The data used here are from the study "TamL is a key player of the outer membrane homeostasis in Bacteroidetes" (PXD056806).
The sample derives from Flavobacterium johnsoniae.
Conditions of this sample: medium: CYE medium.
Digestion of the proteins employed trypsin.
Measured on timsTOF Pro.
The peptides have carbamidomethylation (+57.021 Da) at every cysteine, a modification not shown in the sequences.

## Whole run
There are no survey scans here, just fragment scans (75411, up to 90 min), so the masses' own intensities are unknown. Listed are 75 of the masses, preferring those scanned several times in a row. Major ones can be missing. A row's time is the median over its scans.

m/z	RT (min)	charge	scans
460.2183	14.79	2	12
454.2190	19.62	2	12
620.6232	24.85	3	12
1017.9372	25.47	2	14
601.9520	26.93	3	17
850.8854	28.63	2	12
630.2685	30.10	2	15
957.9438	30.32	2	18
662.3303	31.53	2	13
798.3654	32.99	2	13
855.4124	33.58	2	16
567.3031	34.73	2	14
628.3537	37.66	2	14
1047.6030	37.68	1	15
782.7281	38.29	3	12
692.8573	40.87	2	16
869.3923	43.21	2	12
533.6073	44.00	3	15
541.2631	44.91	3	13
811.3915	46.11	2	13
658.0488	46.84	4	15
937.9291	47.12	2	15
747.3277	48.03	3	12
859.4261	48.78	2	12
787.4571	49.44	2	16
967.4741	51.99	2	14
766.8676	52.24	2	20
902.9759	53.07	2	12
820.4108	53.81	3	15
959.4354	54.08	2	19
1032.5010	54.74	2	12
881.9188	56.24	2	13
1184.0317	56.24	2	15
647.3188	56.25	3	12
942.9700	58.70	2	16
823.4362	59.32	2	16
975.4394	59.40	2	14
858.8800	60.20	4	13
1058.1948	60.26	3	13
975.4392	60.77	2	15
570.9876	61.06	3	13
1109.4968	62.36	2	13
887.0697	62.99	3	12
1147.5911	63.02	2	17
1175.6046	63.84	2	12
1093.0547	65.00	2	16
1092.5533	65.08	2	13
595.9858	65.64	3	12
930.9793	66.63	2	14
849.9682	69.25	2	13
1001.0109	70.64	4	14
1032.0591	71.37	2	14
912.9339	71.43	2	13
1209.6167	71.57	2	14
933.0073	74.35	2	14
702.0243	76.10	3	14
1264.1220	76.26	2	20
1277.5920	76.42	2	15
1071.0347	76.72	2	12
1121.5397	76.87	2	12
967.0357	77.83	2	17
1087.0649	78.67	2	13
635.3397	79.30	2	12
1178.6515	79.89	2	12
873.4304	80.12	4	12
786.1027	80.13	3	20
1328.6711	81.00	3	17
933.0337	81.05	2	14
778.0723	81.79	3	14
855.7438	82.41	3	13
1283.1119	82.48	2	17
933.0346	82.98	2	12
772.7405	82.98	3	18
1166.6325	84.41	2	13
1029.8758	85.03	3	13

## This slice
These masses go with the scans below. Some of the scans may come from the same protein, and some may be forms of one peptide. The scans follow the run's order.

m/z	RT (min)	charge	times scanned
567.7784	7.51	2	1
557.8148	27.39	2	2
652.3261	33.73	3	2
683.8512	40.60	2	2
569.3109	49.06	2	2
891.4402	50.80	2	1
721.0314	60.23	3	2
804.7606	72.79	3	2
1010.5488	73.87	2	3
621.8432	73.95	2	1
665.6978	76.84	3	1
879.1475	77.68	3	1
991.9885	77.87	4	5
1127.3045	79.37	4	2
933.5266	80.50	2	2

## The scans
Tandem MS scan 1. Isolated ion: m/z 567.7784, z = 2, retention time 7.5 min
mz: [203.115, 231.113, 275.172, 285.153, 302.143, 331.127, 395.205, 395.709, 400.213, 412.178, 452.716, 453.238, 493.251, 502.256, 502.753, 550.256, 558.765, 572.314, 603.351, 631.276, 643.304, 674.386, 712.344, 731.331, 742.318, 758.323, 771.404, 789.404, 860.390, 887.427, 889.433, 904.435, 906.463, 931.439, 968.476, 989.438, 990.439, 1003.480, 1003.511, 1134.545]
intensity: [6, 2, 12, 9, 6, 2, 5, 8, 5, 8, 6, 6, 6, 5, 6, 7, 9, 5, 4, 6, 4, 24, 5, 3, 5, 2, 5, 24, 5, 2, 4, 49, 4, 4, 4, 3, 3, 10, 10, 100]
Match: MVN[Deamidated]DAKAEAGK
How sure: 99%
Protein: OmpA/MotB domain protein (Fjoh_0258, A5FNC8)
Assigned peaks:
m/z 231.113: b2
m/z 275.172: y3
m/z 395.205: y8 2+
m/z 452.716: y9 2+
m/z 493.251: y10-H2O 2+
m/z 502.256: y10 2+
m/z 558.765: precursor-H2O 2+
m/z 603.351: y6
m/z 674.386: y7
m/z 731.331: b7
m/z 771.404: y8-H2O
m/z 789.404: y8
m/z 860.390: b8
m/z 887.427: y9-NH3
m/z 904.435: y9
m/z 1003.511: y10
m/z 1134.545: precursor

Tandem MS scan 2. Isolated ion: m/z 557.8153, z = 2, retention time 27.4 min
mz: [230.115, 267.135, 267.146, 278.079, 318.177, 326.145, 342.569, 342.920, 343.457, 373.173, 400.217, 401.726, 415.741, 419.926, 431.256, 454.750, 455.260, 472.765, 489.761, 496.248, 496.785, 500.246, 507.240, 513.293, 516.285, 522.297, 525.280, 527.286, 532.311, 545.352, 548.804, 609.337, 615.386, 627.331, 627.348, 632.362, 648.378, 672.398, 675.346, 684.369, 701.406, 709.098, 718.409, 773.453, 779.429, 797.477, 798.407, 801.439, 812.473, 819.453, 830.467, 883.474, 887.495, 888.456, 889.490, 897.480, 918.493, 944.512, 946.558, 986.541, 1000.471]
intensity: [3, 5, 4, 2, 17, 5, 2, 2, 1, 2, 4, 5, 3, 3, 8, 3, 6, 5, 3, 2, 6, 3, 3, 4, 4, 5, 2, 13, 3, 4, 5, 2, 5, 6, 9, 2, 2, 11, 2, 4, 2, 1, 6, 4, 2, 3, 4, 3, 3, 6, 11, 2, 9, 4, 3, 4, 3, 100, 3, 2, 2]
Match: AVGGGTGALIGNK
How sure: 99%
Protein: OmpA/MotB domain protein (Fjoh_0258, A5FNC8)
Assigned peaks:
m/z 230.115: internal TGA
m/z 267.146: b4-H2O
m/z 318.177: y3
m/z 415.741: y9 2+
m/z 431.256: y4
m/z 472.765: y11 2+
m/z 500.246: b7
m/z 513.293: y12-H2O 2+
m/z 522.297: y12 2+
m/z 548.804: precursor-H2O 2+
m/z 615.386: y6
m/z 672.398: y7
m/z 684.369: b9
m/z 773.453: y8
m/z 812.473: y9-H2O
m/z 830.467: y9
m/z 887.495: y10
m/z 944.512: y11

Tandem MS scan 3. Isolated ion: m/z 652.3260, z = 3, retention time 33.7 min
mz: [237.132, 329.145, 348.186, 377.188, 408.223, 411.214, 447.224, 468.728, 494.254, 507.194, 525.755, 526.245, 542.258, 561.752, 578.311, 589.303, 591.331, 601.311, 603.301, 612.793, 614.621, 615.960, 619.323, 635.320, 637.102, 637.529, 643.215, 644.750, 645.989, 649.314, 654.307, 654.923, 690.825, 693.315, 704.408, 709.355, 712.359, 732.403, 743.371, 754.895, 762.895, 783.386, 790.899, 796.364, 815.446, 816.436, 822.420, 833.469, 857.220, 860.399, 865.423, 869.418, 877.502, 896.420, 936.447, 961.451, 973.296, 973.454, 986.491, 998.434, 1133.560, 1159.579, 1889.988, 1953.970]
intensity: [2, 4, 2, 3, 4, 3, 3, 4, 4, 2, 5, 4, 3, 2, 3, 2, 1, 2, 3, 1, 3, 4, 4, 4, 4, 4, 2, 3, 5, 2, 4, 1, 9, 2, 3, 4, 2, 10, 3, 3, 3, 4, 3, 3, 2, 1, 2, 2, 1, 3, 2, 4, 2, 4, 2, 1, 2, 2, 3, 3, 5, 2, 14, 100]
Match: RVEFSITANDKM[Oxidation]VNDAK with an M+1 precursor
How sure: 70%
Not ruled out: RVEFSITAN[Deamidated]DKM[Oxidation]VNDAK (prob. 20%)
Protein: OmpA/MotB domain protein (Fjoh_0258, A5FNC8)
Assigned peaks (best match):
m/z 408.223: b7-H2O 2+
m/z 411.214: y7 2+
m/z 447.224: y4
m/z 468.728: y8 2+
m/z 525.755: y9 2+
m/z 591.331: a5
m/z 601.311: b5-H2O
m/z 619.323: b5
m/z 645.989: precursor-H2O 3+
m/z 693.315: y6
m/z 704.408: a6
m/z 732.403: b6
m/z 815.446: b7-H2O
m/z 816.436: b7-NH3
m/z 860.399: b15-NH3 2+
m/z 936.447: y8
m/z 986.491: y9-CH4SO
m/z 1133.560: b10
m/z 1953.970: precursor

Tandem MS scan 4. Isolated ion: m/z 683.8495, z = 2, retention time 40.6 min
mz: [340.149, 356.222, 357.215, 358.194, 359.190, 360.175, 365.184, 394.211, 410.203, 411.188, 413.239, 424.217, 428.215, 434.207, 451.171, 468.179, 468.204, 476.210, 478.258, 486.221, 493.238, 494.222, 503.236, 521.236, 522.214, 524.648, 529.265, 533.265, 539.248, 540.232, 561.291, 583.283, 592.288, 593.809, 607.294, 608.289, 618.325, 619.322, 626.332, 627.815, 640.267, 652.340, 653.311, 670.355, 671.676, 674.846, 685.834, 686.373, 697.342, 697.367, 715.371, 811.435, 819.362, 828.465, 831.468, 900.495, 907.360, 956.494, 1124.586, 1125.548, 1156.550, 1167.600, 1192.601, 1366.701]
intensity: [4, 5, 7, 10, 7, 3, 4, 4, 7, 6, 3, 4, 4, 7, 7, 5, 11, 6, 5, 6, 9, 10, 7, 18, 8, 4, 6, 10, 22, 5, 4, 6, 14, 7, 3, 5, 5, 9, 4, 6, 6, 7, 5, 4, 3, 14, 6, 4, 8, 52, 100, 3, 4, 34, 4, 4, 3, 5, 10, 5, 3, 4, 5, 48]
Match: EID[Dehydrated]QALPGASVER
How sure: 50%
Not ruled out: E[Dehydrated]IDQALPGASVER (prob. 10%)
Protein: OmpA/MotB domain protein (Fjoh_0258, A5FNC8), if the peptide is right
Assigned peaks (best match):
m/z 340.149: b3
m/z 358.194: y7 2+
m/z 410.203: internal ID[Dehydrated]QA
m/z 468.204: b4
m/z 521.236: b5-H2O
m/z 522.214: b5-NH3
m/z 539.248: b5
m/z 561.291: y5
m/z 618.325: y6
m/z 619.322: y12 2+
m/z 652.340: b6
m/z 674.846: precursor-H2O 2+
m/z 697.367: y7-H2O
m/z 715.371: y7
m/z 811.435: y8-NH3
m/z 828.465: y8
m/z 1124.586: y11
m/z 1192.601: b12
m/z 1366.701: precursor

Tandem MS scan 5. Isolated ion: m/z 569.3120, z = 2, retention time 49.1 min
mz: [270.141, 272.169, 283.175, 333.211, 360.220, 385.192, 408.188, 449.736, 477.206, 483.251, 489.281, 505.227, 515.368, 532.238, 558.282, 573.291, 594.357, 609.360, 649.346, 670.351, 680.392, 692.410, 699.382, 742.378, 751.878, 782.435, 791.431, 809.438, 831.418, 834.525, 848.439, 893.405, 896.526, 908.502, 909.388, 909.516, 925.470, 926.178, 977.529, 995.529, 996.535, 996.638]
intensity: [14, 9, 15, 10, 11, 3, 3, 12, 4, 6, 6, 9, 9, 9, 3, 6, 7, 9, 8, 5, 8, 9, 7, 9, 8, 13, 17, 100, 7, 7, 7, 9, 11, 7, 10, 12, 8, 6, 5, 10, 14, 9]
Match: AASVQ[Deamidated]AYLVSK
How sure: 99%
Protein: OmpA/MotB domain protein (Fjoh_0258, A5FNC8)
Assigned peaks:
m/z 333.211: y3
m/z 609.360: y5
m/z 680.392: y6
m/z 791.431: y7-H2O
m/z 809.438: y7
m/z 908.502: y8
m/z 977.529: y9-H2O
m/z 995.529: y9

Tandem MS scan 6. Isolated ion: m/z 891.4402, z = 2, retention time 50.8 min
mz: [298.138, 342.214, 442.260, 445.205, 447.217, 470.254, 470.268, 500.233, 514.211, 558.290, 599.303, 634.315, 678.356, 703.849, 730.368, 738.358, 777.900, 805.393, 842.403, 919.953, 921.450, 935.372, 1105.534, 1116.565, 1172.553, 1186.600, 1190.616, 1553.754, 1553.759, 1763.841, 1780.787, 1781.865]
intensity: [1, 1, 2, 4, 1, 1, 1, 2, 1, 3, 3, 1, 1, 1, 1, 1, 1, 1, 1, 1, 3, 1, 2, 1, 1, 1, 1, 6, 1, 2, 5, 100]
Match: VEFSITANDKMVNDAK
How sure: 90%
Protein: OmpA/MotB domain protein (Fjoh_0258, A5FNC8)
Assigned peaks:
m/z 445.205: b4-H2O
m/z 447.217: y4
m/z 558.290: b5-H2O
m/z 703.849: y13 2+
m/z 730.368: b7-H2O
m/z 1105.534: b10
m/z 1553.759: y14
m/z 1781.865: precursor

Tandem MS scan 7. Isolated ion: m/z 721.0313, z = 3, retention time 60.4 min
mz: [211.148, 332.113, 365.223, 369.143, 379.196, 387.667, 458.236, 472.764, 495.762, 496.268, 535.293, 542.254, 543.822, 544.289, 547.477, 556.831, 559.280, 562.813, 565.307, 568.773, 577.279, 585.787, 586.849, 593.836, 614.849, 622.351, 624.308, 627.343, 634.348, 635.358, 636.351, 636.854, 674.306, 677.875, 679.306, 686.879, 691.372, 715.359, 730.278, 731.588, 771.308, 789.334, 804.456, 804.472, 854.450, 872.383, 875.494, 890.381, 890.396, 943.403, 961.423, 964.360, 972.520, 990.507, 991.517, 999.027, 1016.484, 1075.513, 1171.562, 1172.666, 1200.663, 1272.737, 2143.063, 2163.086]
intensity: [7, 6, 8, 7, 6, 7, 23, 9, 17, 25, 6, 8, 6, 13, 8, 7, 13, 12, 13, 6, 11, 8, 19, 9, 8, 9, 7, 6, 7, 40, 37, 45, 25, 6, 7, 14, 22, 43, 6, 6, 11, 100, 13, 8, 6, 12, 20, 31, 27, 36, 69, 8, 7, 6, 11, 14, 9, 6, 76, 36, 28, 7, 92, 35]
Match: FKTSGLGIADPIATN[Deamidated]DTPEGR
How sure: 99%
Protein: OmpA/MotB domain protein (Fjoh_0258, A5FNC8)
Assigned peaks:
m/z 458.236: y4
m/z 495.762: b10 2+
m/z 535.293: b11-H2O 2+
m/z 542.254: y5-NH3
m/z 544.289: b11 2+
m/z 559.280: y5
m/z 577.279: y11-H2O 2+
m/z 627.343: b13-H2O 2+
m/z 634.348: b6
m/z 636.351: b13 2+
m/z 636.854: b13 2+ 13C
m/z 674.306: y6
m/z 677.875: b14-H2O 2+
m/z 679.306: y13 2+
m/z 686.879: b14 2+
m/z 691.372: b7
m/z 715.359: precursor-NH3 3+
m/z 771.308: y7-H2O
m/z 789.334: y7
m/z 804.456: b8
m/z 872.383: y8-H2O
m/z 875.494: b9
m/z 890.381: y8
m/z 943.403: y9-H2O
m/z 961.423: y9
m/z 972.520: b10-H2O
m/z 990.507: b10
m/z 1171.562: y11
m/z 1172.666: a12
m/z 1200.663: b12

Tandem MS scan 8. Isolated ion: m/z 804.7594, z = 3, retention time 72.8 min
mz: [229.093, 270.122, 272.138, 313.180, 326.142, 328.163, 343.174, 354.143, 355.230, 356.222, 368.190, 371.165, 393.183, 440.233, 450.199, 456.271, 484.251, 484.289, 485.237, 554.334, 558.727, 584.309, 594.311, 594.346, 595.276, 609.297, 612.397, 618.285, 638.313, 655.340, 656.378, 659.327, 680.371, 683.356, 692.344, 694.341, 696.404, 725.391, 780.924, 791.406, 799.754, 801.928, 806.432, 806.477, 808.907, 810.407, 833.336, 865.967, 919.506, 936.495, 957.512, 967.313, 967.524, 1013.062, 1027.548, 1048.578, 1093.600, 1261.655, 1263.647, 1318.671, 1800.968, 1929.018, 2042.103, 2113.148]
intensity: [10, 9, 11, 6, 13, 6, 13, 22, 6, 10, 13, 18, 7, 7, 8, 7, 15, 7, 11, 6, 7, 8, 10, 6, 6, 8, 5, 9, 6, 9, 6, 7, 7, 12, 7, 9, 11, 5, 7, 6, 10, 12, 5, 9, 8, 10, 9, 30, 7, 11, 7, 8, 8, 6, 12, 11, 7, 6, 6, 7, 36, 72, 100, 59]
Match: GGNAALGAAIGAAVGGGTGALIGNKMDK
How sure: 90%
Protein: OmpA/MotB domain protein (Fjoh_0258, A5FNC8)
Assigned peaks:
m/z 229.093: b3
m/z 343.174: a5
m/z 354.143: b5-NH3
m/z 371.165: b5
m/z 393.183: y3
m/z 484.251: b6
m/z 595.276: b8-NH3
m/z 618.285: y5-NH3
m/z 683.356: b9
m/z 692.344: y6
m/z 936.495: y21 2+
m/z 1048.578: y24-NH3 2+
m/z 1261.655: y13
m/z 1318.671: y14
m/z 1800.968: y20
m/z 1929.018: y22
m/z 2042.103: y23
m/z 2113.148: y24

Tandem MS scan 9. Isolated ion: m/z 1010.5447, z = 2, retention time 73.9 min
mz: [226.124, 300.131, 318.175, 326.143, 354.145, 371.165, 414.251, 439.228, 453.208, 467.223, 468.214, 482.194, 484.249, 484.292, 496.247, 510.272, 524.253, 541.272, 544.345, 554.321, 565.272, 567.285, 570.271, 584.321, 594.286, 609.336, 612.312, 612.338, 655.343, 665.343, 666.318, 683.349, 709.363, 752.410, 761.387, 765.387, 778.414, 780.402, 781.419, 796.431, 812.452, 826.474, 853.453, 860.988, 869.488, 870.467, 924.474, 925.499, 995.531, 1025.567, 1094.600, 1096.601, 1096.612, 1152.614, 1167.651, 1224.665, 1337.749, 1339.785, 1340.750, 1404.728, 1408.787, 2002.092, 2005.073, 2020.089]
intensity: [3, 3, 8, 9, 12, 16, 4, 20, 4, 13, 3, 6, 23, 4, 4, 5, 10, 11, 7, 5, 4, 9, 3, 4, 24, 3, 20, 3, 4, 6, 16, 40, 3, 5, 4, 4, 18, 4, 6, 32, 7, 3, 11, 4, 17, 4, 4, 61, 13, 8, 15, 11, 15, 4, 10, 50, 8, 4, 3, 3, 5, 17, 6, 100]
Against scan 8, this peptide measures about 392.18 Da lighter. Shared peaks include scan 8's b5, b6 and b9. Moved by the same mass: scan 8's y13 to 869.488 (y10 here), y20 to 1408.787 (y17 here).
Match: GGNAALGAAIGAAVGGGT[Dehydrated]GALIGNK
How sure: 85%
Protein: OmpA/MotB domain protein (Fjoh_0258, A5FNC8)
Assigned peaks:
m/z 300.131: b4
m/z 318.175: y3
m/z 354.145: b5-NH3
m/z 371.165: b5
m/z 467.223: b6-NH3
m/z 484.249: b6
m/z 524.253: b7-NH3
m/z 541.272: b7
m/z 544.345: y5
m/z 584.321: y14 2+
m/z 612.312: b8
m/z 665.343: b9-H2O
m/z 666.318: b9-NH3
m/z 683.349: b9
m/z 778.414: b10-H2O
m/z 796.431: b10
m/z 812.452: y9
m/z 853.453: b11
m/z 860.988: y21 2+
m/z 869.488: y10
m/z 924.474: b12
m/z 995.531: b13
m/z 1025.567: y12
m/z 1094.600: b14
m/z 1096.612: y13
m/z 1167.651: y14
m/z 1224.665: y15
m/z 1337.749: y16
m/z 1408.787: y17
m/z 2020.089: precursor

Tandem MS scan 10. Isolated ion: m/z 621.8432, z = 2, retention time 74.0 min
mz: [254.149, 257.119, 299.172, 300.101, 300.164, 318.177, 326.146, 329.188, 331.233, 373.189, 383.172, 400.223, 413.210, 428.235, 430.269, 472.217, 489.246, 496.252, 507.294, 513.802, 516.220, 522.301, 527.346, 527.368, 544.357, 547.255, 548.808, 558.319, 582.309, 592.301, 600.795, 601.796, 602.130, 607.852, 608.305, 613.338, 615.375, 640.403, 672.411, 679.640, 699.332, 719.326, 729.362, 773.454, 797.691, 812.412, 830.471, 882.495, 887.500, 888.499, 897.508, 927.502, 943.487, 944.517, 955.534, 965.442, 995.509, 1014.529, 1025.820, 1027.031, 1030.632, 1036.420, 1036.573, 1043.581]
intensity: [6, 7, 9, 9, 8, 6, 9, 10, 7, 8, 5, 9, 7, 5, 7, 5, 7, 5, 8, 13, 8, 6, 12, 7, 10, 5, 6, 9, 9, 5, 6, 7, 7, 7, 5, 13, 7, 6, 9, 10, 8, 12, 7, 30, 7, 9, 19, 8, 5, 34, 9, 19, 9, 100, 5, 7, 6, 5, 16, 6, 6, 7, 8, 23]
Against scan 2, this peptide measures about 128.06 Da heavier. Recurring here: scan 2's y3, y6, y7, y8, y9, y10, y11 and y12 2+. Shifted by that mass: scan 2's b9 to 812.412 (b11 here).
Match: GAAVGGGTGALIGNK
How sure: 99%
Protein: OmpA/MotB domain protein (Fjoh_0258, A5FNC8)
Assigned peaks:
m/z 299.172: b4
m/z 300.164: y3-H2O
m/z 318.177: y3
m/z 413.210: b6
m/z 522.301: y12 2+
m/z 548.808: y13-H2O 2+
m/z 613.338: precursor-NH3 2+
m/z 615.375: y6
m/z 672.411: y7
m/z 699.332: b10
m/z 773.454: y8
m/z 812.412: b11
m/z 830.471: y9
m/z 887.500: y10
m/z 927.502: y11-NH3
m/z 944.517: y11
m/z 1043.581: y12

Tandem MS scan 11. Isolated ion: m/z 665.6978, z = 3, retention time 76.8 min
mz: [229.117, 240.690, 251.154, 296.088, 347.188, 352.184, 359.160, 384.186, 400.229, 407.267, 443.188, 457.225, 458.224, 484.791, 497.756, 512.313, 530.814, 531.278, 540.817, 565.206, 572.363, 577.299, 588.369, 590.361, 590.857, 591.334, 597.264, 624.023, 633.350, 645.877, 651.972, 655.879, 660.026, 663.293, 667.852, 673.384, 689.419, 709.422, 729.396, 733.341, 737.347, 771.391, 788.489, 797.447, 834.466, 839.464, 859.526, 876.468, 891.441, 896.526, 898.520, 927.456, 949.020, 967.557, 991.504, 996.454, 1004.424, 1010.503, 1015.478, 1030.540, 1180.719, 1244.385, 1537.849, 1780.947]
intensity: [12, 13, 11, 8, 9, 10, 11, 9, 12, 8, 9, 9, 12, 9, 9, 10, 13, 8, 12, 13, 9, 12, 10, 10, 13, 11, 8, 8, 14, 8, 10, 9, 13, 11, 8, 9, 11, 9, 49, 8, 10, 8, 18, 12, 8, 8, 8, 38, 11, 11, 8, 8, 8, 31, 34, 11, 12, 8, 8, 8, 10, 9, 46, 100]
Match: TLDQSAAEVIAVHIISEAK
How sure: 90%
Protein: Transcriptional regulator, AraC family (Fjoh_2992, A5FFK1)
Assigned peaks:
m/z 347.188: y3
m/z 458.224: b4
m/z 540.817: y10 2+
m/z 590.361: y11 2+
m/z 590.857: y11 2+ 13C
m/z 645.877: y12-H2O 2+
m/z 660.026: precursor-NH3 3+
m/z 797.447: y7
m/z 896.526: y8
m/z 967.557: y9
m/z 1010.503: b10-H2O
m/z 1537.849: y15
m/z 1780.947: y17

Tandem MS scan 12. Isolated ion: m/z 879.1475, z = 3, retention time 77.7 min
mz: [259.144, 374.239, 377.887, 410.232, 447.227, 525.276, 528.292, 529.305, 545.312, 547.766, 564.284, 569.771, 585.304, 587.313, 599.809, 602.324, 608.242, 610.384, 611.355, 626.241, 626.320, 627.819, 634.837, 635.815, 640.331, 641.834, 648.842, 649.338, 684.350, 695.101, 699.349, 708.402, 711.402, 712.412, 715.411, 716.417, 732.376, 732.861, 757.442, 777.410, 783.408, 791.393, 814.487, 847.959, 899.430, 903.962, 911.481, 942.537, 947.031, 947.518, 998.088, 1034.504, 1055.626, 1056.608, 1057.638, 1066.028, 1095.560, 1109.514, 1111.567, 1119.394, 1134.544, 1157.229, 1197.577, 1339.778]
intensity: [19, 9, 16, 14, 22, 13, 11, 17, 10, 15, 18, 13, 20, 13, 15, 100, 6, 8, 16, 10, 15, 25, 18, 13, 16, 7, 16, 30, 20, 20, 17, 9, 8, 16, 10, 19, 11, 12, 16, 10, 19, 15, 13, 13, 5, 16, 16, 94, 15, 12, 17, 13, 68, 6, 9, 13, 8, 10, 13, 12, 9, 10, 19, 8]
Match: NANNTQKGAGIGAVAGGVIGAVLGNNLGK
How sure: 90%
Protein: OmpA/MotB domain protein (Fjoh_0258, A5FNC8)
Assigned peaks:
m/z 545.312: y5
m/z 585.304: y6-NH3
m/z 602.324: y6
m/z 626.241: b6-NH3
m/z 640.331: b14-NH3 2+
m/z 648.842: b14 2+
m/z 684.350: b15 2+
m/z 711.402: y16-NH3 2+
m/z 715.411: y7
m/z 732.376: b17-H2O 2+
m/z 732.861: b17-NH3 2+
m/z 814.487: y8
m/z 899.430: b9
m/z 911.481: b21 2+
m/z 942.537: y10
m/z 1055.626: y11
m/z 1109.514: b12-NH3
m/z 1197.577: b13
m/z 1339.778: y15

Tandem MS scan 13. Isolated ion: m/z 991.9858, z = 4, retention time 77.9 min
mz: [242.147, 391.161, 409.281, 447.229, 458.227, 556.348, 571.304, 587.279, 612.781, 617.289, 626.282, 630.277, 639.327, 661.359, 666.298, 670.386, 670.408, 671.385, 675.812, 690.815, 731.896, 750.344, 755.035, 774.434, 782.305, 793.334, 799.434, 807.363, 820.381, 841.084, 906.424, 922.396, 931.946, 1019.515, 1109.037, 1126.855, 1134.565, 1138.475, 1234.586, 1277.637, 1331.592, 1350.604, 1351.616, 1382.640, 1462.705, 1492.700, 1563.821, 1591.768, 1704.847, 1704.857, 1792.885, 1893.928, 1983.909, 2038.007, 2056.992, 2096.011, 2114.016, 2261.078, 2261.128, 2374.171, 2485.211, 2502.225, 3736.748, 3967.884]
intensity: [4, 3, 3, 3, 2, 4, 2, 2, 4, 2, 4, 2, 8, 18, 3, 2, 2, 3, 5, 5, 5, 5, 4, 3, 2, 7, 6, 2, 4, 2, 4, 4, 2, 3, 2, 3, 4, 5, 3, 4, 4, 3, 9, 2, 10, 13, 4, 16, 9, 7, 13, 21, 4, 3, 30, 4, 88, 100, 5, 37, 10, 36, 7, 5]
Match: LVPVFNEYGDTDIQIFGYTDNTGKPEYNLTLSGQR
How sure: 99%
Protein: OmpA/MotB domain protein (Fjoh_0258, A5FNC8)
Assigned peaks:
m/z 391.161: internal FNE
m/z 409.281: b4
m/z 447.229: y4
m/z 458.227: internal TDIQ
m/z 556.348: b5
m/z 587.279: internal PVFNE
m/z 617.289: internal PEYNL
m/z 639.327: y11 2+
m/z 661.359: y6
m/z 670.386: b6
m/z 731.896: y13 2+
m/z 750.344: internal PVFNEY
m/z 799.434: b7
m/z 1019.515: b9
m/z 1277.637: y11
m/z 1350.604: b12
m/z 1563.821: y14
m/z 1591.768: b14
m/z 1704.847: b15
m/z 1792.885: y16
m/z 1893.928: y17
m/z 2056.992: y18
m/z 2096.011: y19-H2O
m/z 2114.016: y19
m/z 2261.078: y20
m/z 2374.171: y21
m/z 2485.211: y22-NH3
m/z 2502.225: y22

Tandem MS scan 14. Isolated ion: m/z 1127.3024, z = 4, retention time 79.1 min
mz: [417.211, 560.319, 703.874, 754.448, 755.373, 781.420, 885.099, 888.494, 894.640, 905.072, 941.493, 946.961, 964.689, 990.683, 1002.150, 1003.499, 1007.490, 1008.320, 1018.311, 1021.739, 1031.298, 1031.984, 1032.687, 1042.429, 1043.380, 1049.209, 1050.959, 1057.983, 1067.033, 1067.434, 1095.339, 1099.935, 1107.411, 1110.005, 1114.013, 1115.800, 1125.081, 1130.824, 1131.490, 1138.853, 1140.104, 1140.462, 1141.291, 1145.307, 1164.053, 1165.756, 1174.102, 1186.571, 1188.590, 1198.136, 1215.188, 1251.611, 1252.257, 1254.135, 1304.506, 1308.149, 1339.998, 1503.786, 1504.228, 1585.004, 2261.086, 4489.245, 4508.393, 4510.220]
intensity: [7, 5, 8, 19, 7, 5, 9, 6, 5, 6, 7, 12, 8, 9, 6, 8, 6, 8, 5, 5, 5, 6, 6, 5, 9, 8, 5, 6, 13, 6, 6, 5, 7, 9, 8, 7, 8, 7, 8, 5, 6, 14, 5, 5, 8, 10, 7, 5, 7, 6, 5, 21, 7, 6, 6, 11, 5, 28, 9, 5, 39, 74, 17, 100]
Match: ANLDKLVPVFNEYGDTDIQIFGYTDNTGKPEYNLTLSGQR
How sure: 60%
Protein: OmpA/MotB domain protein (Fjoh_0258, A5FNC8), if the peptide is right
Assigned peaks:
m/z 560.319: y5
m/z 754.448: b7
m/z 888.494: y8
m/z 1067.033: b19 2+
m/z 1188.590: b21-NH3 2+
m/z 1251.611: y22 2+
m/z 1308.149: y23 2+
m/z 1503.786: b13
m/z 2261.086: y20

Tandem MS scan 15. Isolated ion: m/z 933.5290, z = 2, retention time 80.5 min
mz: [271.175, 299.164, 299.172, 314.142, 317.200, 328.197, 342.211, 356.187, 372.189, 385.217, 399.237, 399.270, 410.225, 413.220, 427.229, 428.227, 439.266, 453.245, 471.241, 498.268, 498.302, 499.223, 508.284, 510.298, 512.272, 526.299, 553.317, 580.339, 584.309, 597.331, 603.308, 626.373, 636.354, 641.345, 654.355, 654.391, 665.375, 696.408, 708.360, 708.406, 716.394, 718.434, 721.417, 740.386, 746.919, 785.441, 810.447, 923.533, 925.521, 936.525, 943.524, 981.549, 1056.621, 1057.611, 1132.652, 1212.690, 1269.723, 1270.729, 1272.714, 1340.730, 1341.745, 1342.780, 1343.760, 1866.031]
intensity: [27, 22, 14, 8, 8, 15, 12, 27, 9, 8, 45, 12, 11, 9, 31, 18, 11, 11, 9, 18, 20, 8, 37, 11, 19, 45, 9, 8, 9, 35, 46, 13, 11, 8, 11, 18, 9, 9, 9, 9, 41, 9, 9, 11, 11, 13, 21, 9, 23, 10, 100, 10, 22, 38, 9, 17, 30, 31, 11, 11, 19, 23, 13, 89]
Match: GAGIGAVAGGVIGAVLGNN[Deamidated]LGK
How sure: 45%
Not ruled out: GAGIGAVAGGVIGAVLGN[Deamidated]NLGK (prob. 35%)
Protein: OmpA/MotB domain protein (Fjoh_0258, A5FNC8)
Assigned peaks (best match):
m/z 271.175: a4
m/z 299.172: b4
m/z 328.197: a5
m/z 356.187: b5
m/z 399.237: a6
m/z 427.229: b6
m/z 498.302: a7
m/z 508.284: b7-H2O
m/z 526.299: b7
m/z 597.331: b8
m/z 603.308: y6
m/z 636.354: b9-H2O
m/z 654.355: b9
m/z 716.394: y7
m/z 810.447: b11
m/z 923.533: b12
m/z 943.524: y10
m/z 1056.621: y11
m/z 1132.652: b15-H2O
m/z 1212.690: y13
m/z 1269.723: y14
m/z 1270.729: y14 13C
m/z 1340.730: y15

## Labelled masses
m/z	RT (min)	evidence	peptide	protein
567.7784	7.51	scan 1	MVN[Deamidated]DAKAEAGK	OmpA/MotB domain protein (A5FNC8)
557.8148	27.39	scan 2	AVGGGTGALIGNK	OmpA/MotB domain protein (A5FNC8)
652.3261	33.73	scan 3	RVEFSITANDKM[Oxidation]VNDAK with an M+1 precursor (uncertain)	OmpA/MotB domain protein (A5FNC8)
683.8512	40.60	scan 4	EID[Dehydrated]QALPGASVER (only a guess)	OmpA/MotB domain protein (A5FNC8), if the peptide is right
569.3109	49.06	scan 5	AASVQ[Deamidated]AYLVSK	OmpA/MotB domain protein (A5FNC8)
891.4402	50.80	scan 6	VEFSITANDKMVNDAK	OmpA/MotB domain protein (A5FNC8)
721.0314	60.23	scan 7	FKTSGLGIADPIATN[Deamidated]DTPEGR	OmpA/MotB domain protein (A5FNC8)
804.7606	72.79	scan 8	GGNAALGAAIGAAVGGGTGALIGNKMDK	OmpA/MotB domain protein (A5FNC8)
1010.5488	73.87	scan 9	GGNAALGAAIGAAVGGGT[Dehydrated]GALIGNK	OmpA/MotB domain protein (A5FNC8)
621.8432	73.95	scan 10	GAAVGGGTGALIGNK	OmpA/MotB domain protein (A5FNC8)
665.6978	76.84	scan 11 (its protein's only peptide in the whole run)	TLDQSAAEVIAVHIISEAK	Transcriptional regulator, AraC family (A5FFK1) (rests on one peptide)
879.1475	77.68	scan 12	NANNTQKGAGIGAVAGGVIGAVLGNNLGK	OmpA/MotB domain protein (A5FNC8)
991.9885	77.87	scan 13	LVPVFNEYGDTDIQIFGYTDNTGKPEYNLTLSGQR	OmpA/MotB domain protein (A5FNC8)
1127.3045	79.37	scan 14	ANLDKLVPVFNEYGDTDIQIFGYTDNTGKPEYNLTLSGQR (uncertain)	OmpA/MotB domain protein (A5FNC8), if the peptide is right
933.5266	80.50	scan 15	GAGIGAVAGGVIGAVLGNN[Deamidated]LGK (site uncertain)	OmpA/MotB domain protein (A5FNC8)

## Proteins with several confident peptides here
- Scans 1, 2, 3, 5, 6, 7, 8, 9, 10, 12, 13 and 15: 12 peptides of OmpA/MotB domain protein (Fjoh_0258, A5FNC8). These scans cover residues 27-83, 133-178, 185-205 and 210-231 of its 231 residues. Scans 4 and 14 may belong here too.